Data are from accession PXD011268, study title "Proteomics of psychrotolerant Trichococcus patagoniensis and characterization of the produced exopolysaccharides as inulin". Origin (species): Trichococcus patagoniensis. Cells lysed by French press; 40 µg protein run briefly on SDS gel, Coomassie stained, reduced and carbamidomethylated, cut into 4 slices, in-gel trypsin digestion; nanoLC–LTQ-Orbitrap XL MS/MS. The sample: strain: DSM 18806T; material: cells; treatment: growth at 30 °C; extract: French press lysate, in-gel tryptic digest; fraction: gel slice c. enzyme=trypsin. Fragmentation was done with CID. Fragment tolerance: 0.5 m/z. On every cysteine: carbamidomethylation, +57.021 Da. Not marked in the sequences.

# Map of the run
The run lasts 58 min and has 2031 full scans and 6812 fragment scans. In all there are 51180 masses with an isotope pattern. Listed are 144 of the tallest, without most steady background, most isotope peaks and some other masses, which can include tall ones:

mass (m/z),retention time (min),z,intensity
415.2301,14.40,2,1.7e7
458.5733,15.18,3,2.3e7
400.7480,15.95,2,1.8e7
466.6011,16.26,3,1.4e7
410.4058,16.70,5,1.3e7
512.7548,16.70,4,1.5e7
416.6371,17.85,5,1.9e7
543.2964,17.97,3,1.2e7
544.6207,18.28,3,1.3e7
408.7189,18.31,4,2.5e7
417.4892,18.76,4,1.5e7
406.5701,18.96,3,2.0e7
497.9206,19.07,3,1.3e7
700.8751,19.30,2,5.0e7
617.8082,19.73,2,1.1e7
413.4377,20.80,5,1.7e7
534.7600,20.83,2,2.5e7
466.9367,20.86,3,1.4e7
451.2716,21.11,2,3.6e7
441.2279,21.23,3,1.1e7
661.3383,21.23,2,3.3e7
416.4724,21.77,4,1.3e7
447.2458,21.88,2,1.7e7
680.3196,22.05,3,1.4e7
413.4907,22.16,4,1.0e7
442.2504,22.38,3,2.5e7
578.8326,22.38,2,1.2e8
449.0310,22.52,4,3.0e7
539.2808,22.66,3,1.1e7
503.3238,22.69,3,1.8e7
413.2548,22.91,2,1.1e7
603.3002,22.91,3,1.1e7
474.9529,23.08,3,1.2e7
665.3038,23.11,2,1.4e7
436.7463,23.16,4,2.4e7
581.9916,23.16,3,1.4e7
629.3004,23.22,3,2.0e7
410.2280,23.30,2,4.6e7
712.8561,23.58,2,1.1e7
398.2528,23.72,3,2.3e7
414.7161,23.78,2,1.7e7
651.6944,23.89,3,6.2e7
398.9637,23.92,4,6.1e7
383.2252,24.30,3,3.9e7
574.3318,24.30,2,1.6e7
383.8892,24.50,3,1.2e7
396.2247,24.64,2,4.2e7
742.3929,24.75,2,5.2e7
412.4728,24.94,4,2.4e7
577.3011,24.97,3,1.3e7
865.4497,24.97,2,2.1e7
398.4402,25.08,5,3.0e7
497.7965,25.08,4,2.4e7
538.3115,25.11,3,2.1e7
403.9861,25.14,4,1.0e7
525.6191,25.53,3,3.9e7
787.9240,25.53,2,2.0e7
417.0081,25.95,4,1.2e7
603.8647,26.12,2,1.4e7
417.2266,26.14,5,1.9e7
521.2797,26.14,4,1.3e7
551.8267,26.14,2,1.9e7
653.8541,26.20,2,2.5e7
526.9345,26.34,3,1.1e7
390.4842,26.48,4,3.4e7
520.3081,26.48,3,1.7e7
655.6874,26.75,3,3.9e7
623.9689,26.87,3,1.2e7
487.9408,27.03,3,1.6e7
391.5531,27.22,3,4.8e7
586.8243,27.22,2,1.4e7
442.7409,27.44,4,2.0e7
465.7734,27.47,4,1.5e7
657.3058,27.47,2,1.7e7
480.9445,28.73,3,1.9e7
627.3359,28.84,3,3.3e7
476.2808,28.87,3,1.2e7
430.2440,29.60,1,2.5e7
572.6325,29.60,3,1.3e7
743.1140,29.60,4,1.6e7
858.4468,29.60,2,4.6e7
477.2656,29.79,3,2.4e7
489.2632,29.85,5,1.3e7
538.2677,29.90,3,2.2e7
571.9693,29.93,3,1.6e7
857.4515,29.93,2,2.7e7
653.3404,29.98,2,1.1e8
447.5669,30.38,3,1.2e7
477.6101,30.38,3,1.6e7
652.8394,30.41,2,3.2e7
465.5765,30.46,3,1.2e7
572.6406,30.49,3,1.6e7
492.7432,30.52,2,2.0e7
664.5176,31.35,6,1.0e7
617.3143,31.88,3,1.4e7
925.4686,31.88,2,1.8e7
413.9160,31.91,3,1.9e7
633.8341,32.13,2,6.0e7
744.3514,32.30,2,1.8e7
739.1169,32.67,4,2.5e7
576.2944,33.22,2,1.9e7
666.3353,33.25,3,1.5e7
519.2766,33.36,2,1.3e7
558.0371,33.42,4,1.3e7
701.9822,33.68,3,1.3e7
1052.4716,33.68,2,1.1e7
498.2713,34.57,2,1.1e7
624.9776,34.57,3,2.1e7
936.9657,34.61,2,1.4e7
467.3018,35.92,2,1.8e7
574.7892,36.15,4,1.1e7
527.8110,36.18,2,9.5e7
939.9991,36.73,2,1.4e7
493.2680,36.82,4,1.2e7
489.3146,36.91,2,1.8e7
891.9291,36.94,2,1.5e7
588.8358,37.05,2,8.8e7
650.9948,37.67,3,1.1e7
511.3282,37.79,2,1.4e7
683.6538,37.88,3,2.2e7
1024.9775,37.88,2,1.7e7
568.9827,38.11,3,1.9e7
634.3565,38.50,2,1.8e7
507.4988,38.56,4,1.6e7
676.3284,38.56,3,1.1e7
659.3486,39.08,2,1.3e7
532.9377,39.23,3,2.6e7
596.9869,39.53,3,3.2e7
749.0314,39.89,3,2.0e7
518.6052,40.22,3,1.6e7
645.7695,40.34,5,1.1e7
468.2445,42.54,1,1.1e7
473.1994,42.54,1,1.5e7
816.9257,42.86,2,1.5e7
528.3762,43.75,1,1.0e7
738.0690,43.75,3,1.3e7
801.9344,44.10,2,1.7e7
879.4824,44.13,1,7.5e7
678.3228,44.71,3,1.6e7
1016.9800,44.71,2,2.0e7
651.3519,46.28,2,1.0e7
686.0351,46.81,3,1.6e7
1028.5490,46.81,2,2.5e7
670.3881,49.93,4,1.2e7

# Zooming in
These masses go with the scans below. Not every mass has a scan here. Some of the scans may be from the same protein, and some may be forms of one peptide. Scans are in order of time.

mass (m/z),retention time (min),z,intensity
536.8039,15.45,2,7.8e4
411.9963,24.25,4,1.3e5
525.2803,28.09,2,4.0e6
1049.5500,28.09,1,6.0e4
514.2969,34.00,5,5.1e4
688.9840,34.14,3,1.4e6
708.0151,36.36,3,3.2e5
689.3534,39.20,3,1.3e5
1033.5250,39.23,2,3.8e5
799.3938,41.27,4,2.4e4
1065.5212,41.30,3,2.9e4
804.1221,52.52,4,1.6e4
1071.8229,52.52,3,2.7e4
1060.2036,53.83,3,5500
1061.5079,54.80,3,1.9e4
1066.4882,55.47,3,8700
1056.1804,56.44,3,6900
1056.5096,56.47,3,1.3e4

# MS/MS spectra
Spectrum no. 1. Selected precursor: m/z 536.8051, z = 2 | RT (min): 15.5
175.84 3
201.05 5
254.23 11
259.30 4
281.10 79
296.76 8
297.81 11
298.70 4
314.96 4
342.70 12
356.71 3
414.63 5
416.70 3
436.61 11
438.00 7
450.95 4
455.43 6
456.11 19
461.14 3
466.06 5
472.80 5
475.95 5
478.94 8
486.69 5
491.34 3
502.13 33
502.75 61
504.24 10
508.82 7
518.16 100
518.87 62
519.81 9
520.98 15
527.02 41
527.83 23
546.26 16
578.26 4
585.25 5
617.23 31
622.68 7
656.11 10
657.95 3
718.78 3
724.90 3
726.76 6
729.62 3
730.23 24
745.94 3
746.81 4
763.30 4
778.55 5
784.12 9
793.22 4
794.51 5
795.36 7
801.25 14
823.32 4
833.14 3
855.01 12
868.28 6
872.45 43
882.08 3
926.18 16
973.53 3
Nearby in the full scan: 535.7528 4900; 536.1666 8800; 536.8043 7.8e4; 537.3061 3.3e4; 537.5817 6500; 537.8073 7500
Leading candidate: VTAAIAEQAAK
ID confidence: confident, 99%
Runners-up: none
Peaks accounted for: [(314.96, "a4"), (342.70, "b4"), (436.61, "y9(2+)"), (438.00, "b5-H2O"), (456.11, "b5"), (527.02, "b6"), (546.26, "y5"), (617.23, "y6"), (656.11, "b7"), (730.23, "y7"), (784.12, "b8"), (801.25, "y8"), (872.45, "y9"), (926.18, "b10")]

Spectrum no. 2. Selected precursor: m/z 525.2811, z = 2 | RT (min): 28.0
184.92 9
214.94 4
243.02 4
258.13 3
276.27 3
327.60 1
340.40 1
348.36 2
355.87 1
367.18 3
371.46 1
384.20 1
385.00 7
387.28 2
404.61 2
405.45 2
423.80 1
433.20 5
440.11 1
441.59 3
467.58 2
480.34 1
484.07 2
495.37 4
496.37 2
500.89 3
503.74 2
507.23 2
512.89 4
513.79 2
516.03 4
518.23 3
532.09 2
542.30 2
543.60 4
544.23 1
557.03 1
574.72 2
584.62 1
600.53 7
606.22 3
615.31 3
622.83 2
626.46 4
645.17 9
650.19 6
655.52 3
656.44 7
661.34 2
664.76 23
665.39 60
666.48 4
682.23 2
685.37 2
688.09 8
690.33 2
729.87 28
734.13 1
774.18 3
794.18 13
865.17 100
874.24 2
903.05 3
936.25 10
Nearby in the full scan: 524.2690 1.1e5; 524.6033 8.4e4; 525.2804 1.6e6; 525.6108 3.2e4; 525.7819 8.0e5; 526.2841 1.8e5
Leading candidate: IAAEFLEEK
ID confidence: confident, 99%
Runners-up: none
Peaks accounted for: [(184.92, "b2"), (385.00, "b4"), (433.20, "y7(2+)"), (518.23, "y4"), (532.09, "b5"), (645.17, "b6"), (665.39, "y5"), (666.48, "y5 13C"), (774.18, "b7"), (794.18, "y6"), (865.17, "y7"), (936.25, "y8")]

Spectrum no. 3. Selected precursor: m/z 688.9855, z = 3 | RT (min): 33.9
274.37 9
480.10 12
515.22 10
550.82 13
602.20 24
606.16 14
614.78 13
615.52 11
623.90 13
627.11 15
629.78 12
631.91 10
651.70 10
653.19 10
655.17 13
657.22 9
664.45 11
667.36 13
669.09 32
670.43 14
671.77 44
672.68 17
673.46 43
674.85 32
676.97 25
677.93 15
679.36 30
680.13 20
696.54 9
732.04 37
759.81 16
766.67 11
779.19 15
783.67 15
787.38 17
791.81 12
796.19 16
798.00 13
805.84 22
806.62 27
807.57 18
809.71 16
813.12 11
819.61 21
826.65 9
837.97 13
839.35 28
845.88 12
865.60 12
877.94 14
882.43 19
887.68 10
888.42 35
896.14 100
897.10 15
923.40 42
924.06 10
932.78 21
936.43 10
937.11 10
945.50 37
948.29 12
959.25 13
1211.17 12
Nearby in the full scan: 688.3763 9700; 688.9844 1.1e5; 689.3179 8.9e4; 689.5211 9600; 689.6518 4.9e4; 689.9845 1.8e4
Leading candidate: unidentified

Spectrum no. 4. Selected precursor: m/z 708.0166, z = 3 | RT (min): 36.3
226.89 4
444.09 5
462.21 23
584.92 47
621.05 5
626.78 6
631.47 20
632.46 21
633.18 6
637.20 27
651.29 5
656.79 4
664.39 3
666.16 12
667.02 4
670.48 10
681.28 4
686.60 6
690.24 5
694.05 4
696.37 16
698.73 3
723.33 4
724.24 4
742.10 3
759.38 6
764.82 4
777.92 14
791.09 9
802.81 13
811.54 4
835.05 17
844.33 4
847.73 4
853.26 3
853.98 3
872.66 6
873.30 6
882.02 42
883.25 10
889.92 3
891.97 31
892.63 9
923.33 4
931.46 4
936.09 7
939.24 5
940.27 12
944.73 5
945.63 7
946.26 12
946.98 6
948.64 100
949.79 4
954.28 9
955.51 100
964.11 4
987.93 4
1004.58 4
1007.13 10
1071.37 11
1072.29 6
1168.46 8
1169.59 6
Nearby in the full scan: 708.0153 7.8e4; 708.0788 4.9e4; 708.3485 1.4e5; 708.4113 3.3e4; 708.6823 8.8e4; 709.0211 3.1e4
Leading candidate: LVM[+15.9949]GTSADYPPYEWHLVK
ID confidence: confident, 99%
Runners-up: none
Peaks accounted for: [(584.92, "y9(2+)"), (637.20, "y16(3+)"), (666.16, "y10(2+)"), (670.48, "y17(3+)"), (759.38, "y12(2+)"), (791.09, "b8"), (802.81, "y13(2+)"), (853.26, "y14(2+)"), (882.02, "y15(2+)"), (946.26, "y16-H2O(2+)"), (954.28, "b9"), (955.51, "y16(2+)"), (1071.37, "y8"), (1072.29, "y8 13C"), (1168.46, "y9"), (1169.59, "y9 13C")]

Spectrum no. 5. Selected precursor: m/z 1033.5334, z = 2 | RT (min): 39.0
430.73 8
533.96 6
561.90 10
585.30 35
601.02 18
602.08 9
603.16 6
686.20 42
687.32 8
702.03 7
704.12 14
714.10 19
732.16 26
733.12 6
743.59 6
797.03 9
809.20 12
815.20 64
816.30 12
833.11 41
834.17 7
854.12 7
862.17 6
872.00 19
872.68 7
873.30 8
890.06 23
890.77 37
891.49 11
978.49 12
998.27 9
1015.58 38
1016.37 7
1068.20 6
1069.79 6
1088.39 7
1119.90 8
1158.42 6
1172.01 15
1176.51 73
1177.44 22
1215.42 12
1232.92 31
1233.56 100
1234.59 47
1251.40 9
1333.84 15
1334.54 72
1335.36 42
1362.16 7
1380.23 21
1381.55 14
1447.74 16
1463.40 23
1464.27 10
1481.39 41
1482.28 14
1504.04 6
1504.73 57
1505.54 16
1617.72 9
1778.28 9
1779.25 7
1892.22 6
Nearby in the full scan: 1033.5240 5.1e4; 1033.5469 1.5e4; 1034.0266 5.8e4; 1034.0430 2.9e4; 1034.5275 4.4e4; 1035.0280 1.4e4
Leading candidate: EGVYLGLTGPTYETPAEIR
ID confidence: confident, 99%
Runners-up: none
Peaks accounted for: [(533.96, "a5"), (561.90, "b5"), (585.30, "y5"), (601.02, "b6-H2O"), (602.08, "b6-H2O 13C"), (686.20, "y6"), (687.32, "y6 13C"), (704.12, "a7"), (714.10, "b7-H2O"), (732.16, "b7"), (733.12, "b7 13C"), (809.20, "y15(2+)"), (815.20, "y7"), (816.30, "y7 13C"), (833.11, "b8"), (834.17, "b8 13C"), (890.77, "y16(2+)"), (978.49, "y8"), (1088.39, "b11"), (1158.42, "y10-H2O"), (1176.51, "y10"), (1177.44, "y10 13C"), (1215.42, "y11-H2O"), (1233.56, "y11"), (1234.59, "y11 13C"), (1251.40, "b12"), (1334.54, "y12"), (1335.36, "y12 13C"), (1447.74, "y13"), (1463.40, "b14-H2O"), (1464.27, "b14-H2O 13C"), (1481.39, "b14"), (1482.28, "b14 13C"), (1504.73, "y14"), (1505.54, "y14 13C"), (1617.72, "y15")]

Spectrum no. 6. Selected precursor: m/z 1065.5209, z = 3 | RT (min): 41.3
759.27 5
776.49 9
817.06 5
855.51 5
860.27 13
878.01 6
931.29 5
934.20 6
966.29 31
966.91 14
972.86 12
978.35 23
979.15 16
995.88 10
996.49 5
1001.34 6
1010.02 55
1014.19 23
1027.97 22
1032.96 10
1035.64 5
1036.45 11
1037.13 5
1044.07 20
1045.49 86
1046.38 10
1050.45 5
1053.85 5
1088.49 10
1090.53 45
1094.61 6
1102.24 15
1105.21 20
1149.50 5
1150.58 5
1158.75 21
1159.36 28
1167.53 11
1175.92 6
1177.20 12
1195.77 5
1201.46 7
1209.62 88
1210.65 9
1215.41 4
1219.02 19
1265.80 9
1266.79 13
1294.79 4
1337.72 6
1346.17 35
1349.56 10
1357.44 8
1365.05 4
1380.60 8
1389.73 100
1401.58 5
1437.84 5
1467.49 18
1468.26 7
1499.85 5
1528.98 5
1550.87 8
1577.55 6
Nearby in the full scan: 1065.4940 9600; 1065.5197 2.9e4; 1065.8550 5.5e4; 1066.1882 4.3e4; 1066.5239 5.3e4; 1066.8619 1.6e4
Leading candidate: IFGVSCITNLASGM[+15.9949]QATLNHEEVVETTTR
ID confidence: confident, 99%
Runners-up: none
Peaks accounted for: [(966.29, "y17(2+)"), (1010.02, "y18(2+)"), (1027.97, "y28(3+)"), (1036.45, "y19-H2O(2+)"), (1045.49, "y19(2+)"), (1088.49, "b10-NH3"), (1102.24, "y20(2+)"), (1159.36, "y21(2+)"), (1195.77, "b22(2+)"), (1209.62, "y22(2+)"), (1294.79, "b24(2+)"), (1346.17, "y24(2+)"), (1389.73, "y25(2+)"), (1467.49, "b14 or y27(2+)")]

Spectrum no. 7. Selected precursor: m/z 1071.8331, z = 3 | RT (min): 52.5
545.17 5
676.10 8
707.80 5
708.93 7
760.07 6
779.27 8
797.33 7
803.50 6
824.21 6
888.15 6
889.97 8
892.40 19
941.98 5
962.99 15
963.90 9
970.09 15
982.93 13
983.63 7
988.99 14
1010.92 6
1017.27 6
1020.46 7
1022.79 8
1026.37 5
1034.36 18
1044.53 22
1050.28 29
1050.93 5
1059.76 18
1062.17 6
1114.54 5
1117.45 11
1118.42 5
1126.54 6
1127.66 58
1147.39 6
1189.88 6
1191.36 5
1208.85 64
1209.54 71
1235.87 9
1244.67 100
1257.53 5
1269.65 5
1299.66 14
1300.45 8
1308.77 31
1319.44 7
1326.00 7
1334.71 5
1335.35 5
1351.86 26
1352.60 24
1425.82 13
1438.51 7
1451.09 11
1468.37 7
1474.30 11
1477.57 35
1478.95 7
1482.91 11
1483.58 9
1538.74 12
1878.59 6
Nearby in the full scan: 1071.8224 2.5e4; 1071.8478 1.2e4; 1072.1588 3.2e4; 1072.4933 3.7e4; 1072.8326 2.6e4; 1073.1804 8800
Leading candidate: FTDM[+15.9949]SQAYDAEYQETVKQVASEMGLDLK
ID confidence: confident, 99%
Runners-up: none
Peaks accounted for: [(545.17, "y5"), (760.07, "y14(2+)"), (779.27, "b7-H2O"), (797.33, "b7"), (889.97, "b15-H2O(2+)"), (892.40, "y8"), (970.09, "y17(2+)"), (1034.36, "y18(2+)"), (1044.53, "y10-H2O"), (1117.45, "b19-NH3(2+) or b19-H2O(2+)"), (1127.66, "y20(2+)"), (1209.54, "y21(2+)"), (1235.87, "y22-H2O(2+)"), (1244.67, "y22(2+)"), (1257.53, "b11-H2O"), (1269.65, "b22(2+)"), (1299.66, "y23-H2O(2+)"), (1308.77, "y23(2+)"), (1335.35, "b23(2+)"), (1352.60, "y24(2+)"), (1425.82, "y25(2+)"), (1438.51, "b12"), (1474.30, "y26-H2O(2+)"), (1477.57, "b26(2+)"), (1483.58, "y26(2+)"), (1538.74, "a13")]

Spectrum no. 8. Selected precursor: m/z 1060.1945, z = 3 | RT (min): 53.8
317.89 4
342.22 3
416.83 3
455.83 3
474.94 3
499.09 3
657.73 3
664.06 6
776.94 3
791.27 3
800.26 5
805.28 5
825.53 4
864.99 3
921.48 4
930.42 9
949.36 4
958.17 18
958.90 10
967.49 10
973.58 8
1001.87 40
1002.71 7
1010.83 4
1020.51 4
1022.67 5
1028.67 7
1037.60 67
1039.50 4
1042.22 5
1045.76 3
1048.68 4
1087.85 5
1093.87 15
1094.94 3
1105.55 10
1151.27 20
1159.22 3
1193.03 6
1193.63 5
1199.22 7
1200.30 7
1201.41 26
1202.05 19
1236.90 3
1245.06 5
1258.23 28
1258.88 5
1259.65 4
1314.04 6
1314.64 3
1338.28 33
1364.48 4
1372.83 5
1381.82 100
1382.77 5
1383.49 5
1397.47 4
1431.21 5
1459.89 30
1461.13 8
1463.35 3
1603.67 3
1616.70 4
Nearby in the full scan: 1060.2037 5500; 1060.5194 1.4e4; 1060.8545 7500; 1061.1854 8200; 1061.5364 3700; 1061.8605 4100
Relative to scan 6, this peptide measures about 15.98 Da lighter. Moved by the same mass, divided by the ion's charge: that scan's y17(2+) to 958.17, y18(2+) to 1001.87, y19(2+) to 1037.60, y20(2+) to 1093.87, y21(2+) to 1151.27.
Leading candidate: IFGVSCITNLASGMQATLNHEEVVETTTR
ID confidence: confident, 99%
Runners-up: none
Peaks accounted for: [(317.89, "b3"), (657.73, "y11(2+)"), (664.06, "b6"), (800.26, "y14(2+)"), (805.28, "y7"), (930.42, "y16(2+)"), (958.17, "y17(2+)"), (967.49, "y27-H2O(3+)"), (973.58, "y27(3+)"), (1001.87, "y18(2+)"), (1037.60, "y19(2+)"), (1093.87, "y20(2+)"), (1105.55, "b10"), (1151.27, "y21(2+)"), (1201.41, "y22(2+)"), (1236.90, "b23(2+)"), (1258.23, "y23(2+)"), (1338.28, "y24(2+)"), (1381.82, "y25(2+)"), (1431.21, "y26(2+)"), (1459.89, "y27(2+)")]

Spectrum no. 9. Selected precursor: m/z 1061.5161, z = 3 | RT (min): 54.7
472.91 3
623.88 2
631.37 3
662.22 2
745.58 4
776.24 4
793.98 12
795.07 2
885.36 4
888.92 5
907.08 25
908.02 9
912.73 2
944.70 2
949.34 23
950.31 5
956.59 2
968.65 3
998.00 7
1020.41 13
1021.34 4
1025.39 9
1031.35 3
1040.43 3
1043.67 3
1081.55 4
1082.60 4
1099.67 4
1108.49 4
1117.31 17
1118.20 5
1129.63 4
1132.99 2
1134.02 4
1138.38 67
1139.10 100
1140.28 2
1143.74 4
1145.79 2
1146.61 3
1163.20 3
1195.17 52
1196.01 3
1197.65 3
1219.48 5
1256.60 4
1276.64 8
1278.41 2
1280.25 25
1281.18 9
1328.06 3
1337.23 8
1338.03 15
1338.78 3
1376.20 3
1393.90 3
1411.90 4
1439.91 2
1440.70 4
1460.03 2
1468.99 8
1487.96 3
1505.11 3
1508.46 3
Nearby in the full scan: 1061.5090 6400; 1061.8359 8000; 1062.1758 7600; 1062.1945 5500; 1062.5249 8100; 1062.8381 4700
Leading candidate: DMDFDGLIPALSTGKIDM[+15.9949]IIAGM[+15.9949]NPTEER
ID confidence: confident, 99%
Runners-up: none
Peaks accounted for: [(631.37, "y5"), (776.24, "b7-H2O"), (793.98, "b7"), (795.07, "b7 13C"), (907.08, "b8"), (908.02, "b8 13C"), (949.34, "y8"), (950.31, "y8 13C"), (998.00, "y18(2+)"), (1020.41, "y9"), (1021.34, "y9 13C"), (1025.39, "b19(2+)"), (1117.31, "b21(2+)"), (1138.38, "y21(2+)"), (1195.17, "y22(2+)"), (1276.64, "b24(2+)"), (1280.25, "y24(2+)"), (1338.03, "y25(2+)")]

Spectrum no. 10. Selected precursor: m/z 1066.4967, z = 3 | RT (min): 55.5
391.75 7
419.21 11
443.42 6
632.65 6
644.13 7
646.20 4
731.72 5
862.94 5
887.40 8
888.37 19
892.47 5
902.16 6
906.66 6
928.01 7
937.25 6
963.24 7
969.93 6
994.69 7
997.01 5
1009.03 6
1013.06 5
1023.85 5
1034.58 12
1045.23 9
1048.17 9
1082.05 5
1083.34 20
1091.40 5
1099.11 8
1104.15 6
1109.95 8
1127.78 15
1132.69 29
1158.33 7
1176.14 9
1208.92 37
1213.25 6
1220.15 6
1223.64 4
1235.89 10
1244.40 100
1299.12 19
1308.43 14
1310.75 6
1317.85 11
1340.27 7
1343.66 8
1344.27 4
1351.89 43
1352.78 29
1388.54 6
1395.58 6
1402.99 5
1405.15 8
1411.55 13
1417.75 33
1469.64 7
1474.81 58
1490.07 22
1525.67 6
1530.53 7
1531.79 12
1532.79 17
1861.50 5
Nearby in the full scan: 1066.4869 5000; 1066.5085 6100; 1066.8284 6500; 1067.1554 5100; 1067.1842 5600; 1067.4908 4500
Compared with scan 7, this peptide measures about 16.01 Da lighter. Shared peaks include scan 7's y8, y17(2+), y18(2+), y20(2+), y22(2+) and y23(2+). Moved by the same mass, divided by the ion's charge: scan 7's b26(2+) to 1469.64.
Leading candidate: FTDMSQAYDAEYQETVKQVASEMGLDLK
ID confidence: confident, 99%
Runners-up: none
Peaks accounted for: [(888.37, "y16(2+)"), (892.47, "y8"), (969.93, "y17(2+)"), (1034.58, "y18(2+)"), (1127.78, "y20(2+)"), (1208.92, "y21(2+)"), (1235.89, "y22-H2O(2+)"), (1244.40, "y22(2+)"), (1308.43, "y23(2+)"), (1351.89, "y24(2+)"), (1417.75, "y13"), (1469.64, "b26(2+)"), (1474.81, "y26(2+)"), (1525.67, "y27(2+)"), (1532.79, "b13-H2O")]

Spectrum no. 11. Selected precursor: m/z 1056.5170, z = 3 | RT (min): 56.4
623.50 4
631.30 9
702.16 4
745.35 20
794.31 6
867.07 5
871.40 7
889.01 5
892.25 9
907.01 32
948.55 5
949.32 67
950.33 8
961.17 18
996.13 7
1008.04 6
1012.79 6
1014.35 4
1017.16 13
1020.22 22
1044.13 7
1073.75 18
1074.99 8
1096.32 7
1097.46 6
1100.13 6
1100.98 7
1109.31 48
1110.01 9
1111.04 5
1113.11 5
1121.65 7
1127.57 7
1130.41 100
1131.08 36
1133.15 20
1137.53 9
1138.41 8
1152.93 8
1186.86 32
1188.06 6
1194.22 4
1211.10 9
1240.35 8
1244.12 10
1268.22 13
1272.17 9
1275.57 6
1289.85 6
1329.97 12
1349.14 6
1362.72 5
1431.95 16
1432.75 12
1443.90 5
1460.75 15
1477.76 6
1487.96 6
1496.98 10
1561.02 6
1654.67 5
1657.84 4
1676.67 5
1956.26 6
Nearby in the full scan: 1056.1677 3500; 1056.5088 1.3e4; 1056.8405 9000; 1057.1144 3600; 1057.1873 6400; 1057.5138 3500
Leading candidate: DMDFDGLIPALSTGKIDMIIAGM[+15.9949]NPTEER picked at isotope +1
ID confidence: confident, 99%
Runners-up: none
Peaks accounted for: [(631.30, "y5"), (745.35, "y6"), (892.25, "y7"), (907.01, "b8"), (949.32, "y8"), (950.33, "y8 13C"), (961.17, "b18(2+)"), (1017.16, "b19(2+)"), (1020.22, "y9"), (1073.75, "b20(2+) or y20-NH3(2+)"), (1109.31, "b21(2+)"), (1130.41, "y21(2+)"), (1133.15, "y10"), (1186.86, "y22(2+)"), (1244.12, "y23(2+)"), (1268.22, "b24(2+)"), (1272.17, "y24(2+)"), (1275.57, "b12"), (1329.97, "y25(2+)"), (1431.95, "b27(2+)"), (1460.75, "y27(2+)"), (1496.98, "b28(2+)")]

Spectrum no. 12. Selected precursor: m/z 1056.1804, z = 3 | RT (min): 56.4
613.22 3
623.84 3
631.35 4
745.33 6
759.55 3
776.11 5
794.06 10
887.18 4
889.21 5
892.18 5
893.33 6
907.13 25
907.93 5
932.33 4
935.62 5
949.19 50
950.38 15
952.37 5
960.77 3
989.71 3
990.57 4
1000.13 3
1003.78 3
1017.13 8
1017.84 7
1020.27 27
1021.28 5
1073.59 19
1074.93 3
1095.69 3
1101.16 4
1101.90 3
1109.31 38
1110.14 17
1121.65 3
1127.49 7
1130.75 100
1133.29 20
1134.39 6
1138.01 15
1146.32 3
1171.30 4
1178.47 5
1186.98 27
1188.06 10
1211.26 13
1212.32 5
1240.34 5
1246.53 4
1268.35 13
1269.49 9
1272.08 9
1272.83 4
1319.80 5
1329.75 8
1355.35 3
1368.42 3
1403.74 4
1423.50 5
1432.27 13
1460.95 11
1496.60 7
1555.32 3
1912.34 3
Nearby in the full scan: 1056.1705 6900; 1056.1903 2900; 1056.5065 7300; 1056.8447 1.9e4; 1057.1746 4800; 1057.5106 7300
Against scan 9, the neutral mass is about 16.01 Da lighter. Recurring here: that scan's b7, b8, y8 and y9. Moved by the same mass, divided by the ion's charge: that scan's b21(2+) to 1109.31, b24(2+) to 1268.35, y18(2+) to 989.71, y21(2+) to 1130.75, y22(2+) to 1186.98.
Leading candidate: DMDFDGLIPALSTGKIDMIIAGM[+15.9949]NPTEER
ID confidence: confident, 99%
Runners-up: none
Peaks accounted for: [(776.11, "b7-H2O"), (794.06, "b7"), (889.21, "b8-H2O"), (892.18, "y7"), (907.13, "b8"), (907.93, "b8 13C"), (949.19, "y8"), (950.38, "y8 13C"), (960.77, "b18(2+)"), (989.71, "y18(2+)"), (1020.27, "y9"), (1021.28, "y9 13C"), (1109.31, "b21(2+)"), (1130.75, "y21(2+)"), (1133.29, "y10"), (1134.39, "y10 13C"), (1138.01, "b22(2+)"), (1186.98, "y22(2+)"), (1211.26, "b23(2+)"), (1246.53, "y11"), (1268.35, "b24(2+)"), (1272.08, "y24(2+)"), (1329.75, "y25(2+)"), (1432.27, "b27(2+)"), (1460.95, "y27(2+)"), (1496.60, "b28(2+)")]

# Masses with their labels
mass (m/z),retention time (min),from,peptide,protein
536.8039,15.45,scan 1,VTAAIAEQAAK,argD
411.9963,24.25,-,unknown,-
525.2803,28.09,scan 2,IAAEFLEEK,Purine nucleoside phosphorylase (A0A2T5ILJ2)
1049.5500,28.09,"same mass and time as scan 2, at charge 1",IAAEFLEEK,Purine nucleoside phosphorylase (A0A2T5ILJ2)
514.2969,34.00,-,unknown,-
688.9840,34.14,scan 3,unknown,-
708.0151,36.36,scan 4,LVM[+15.9949]GTSADYPPYEWHLVK,Amino acid ABC transporter substrate-binding protein (PAAT family) (A0A2T5IHJ0)
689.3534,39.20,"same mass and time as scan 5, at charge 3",EGVYLGLTGPTYETPAEIR,Purine nucleoside phosphorylase (A0A2T5ILJ2)
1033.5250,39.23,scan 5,EGVYLGLTGPTYETPAEIR,Purine nucleoside phosphorylase (A0A2T5ILJ2)
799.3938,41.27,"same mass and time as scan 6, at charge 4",IFGVSCITNLASGM[+15.9949]QATLNHEEVVETTTR,Purine nucleoside phosphorylase (A0A2T5ILJ2)
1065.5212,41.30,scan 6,IFGVSCITNLASGM[+15.9949]QATLNHEEVVETTTR,Purine nucleoside phosphorylase (A0A2T5ILJ2)
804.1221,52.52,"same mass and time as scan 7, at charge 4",FTDM[+15.9949]SQAYDAEYQETVKQVASEMGLDLK,Purine nucleoside phosphorylase (A0A2T5ILJ2)
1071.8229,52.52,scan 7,FTDM[+15.9949]SQAYDAEYQETVKQVASEMGLDLK,Purine nucleoside phosphorylase (A0A2T5ILJ2)
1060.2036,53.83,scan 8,IFGVSCITNLASGMQATLNHEEVVETTTR,Purine nucleoside phosphorylase (A0A2T5ILJ2)
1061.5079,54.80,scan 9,DMDFDGLIPALSTGKIDM[+15.9949]IIAGM[+15.9949]NPTEER,Amino acid ABC transporter substrate-binding protein (PAAT family) (A0A2T5IHJ0)
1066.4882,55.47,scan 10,FTDMSQAYDAEYQETVKQVASEMGLDLK,Purine nucleoside phosphorylase (A0A2T5ILJ2)
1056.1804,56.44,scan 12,DMDFDGLIPALSTGKIDMIIAGM[+15.9949]NPTEER,Amino acid ABC transporter substrate-binding protein (PAAT family) (A0A2T5IHJ0)
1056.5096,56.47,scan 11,DMDFDGLIPALSTGKIDMIIAGM[+15.9949]NPTEER picked at isotope +1,Amino acid ABC transporter substrate-binding protein (PAAT family) (A0A2T5IHJ0)

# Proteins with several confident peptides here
- Scans 2, 5, 6, 7, 8 and 10: 4 peptides of Purine nucleoside phosphorylase (C8U37_10758, A0A2T5ILJ2). These scans cover residues 10-18, 154-200 and 228-256 of its 272 residues.
- Scans 4, 9, 11 and 12: 2 peptides of Amino acid ABC transporter substrate-binding protein (PAAT family) (C8U37_11459, A0A2T5IHJ0). These scans cover residues 52-69 and 98-126 of its 282 residues.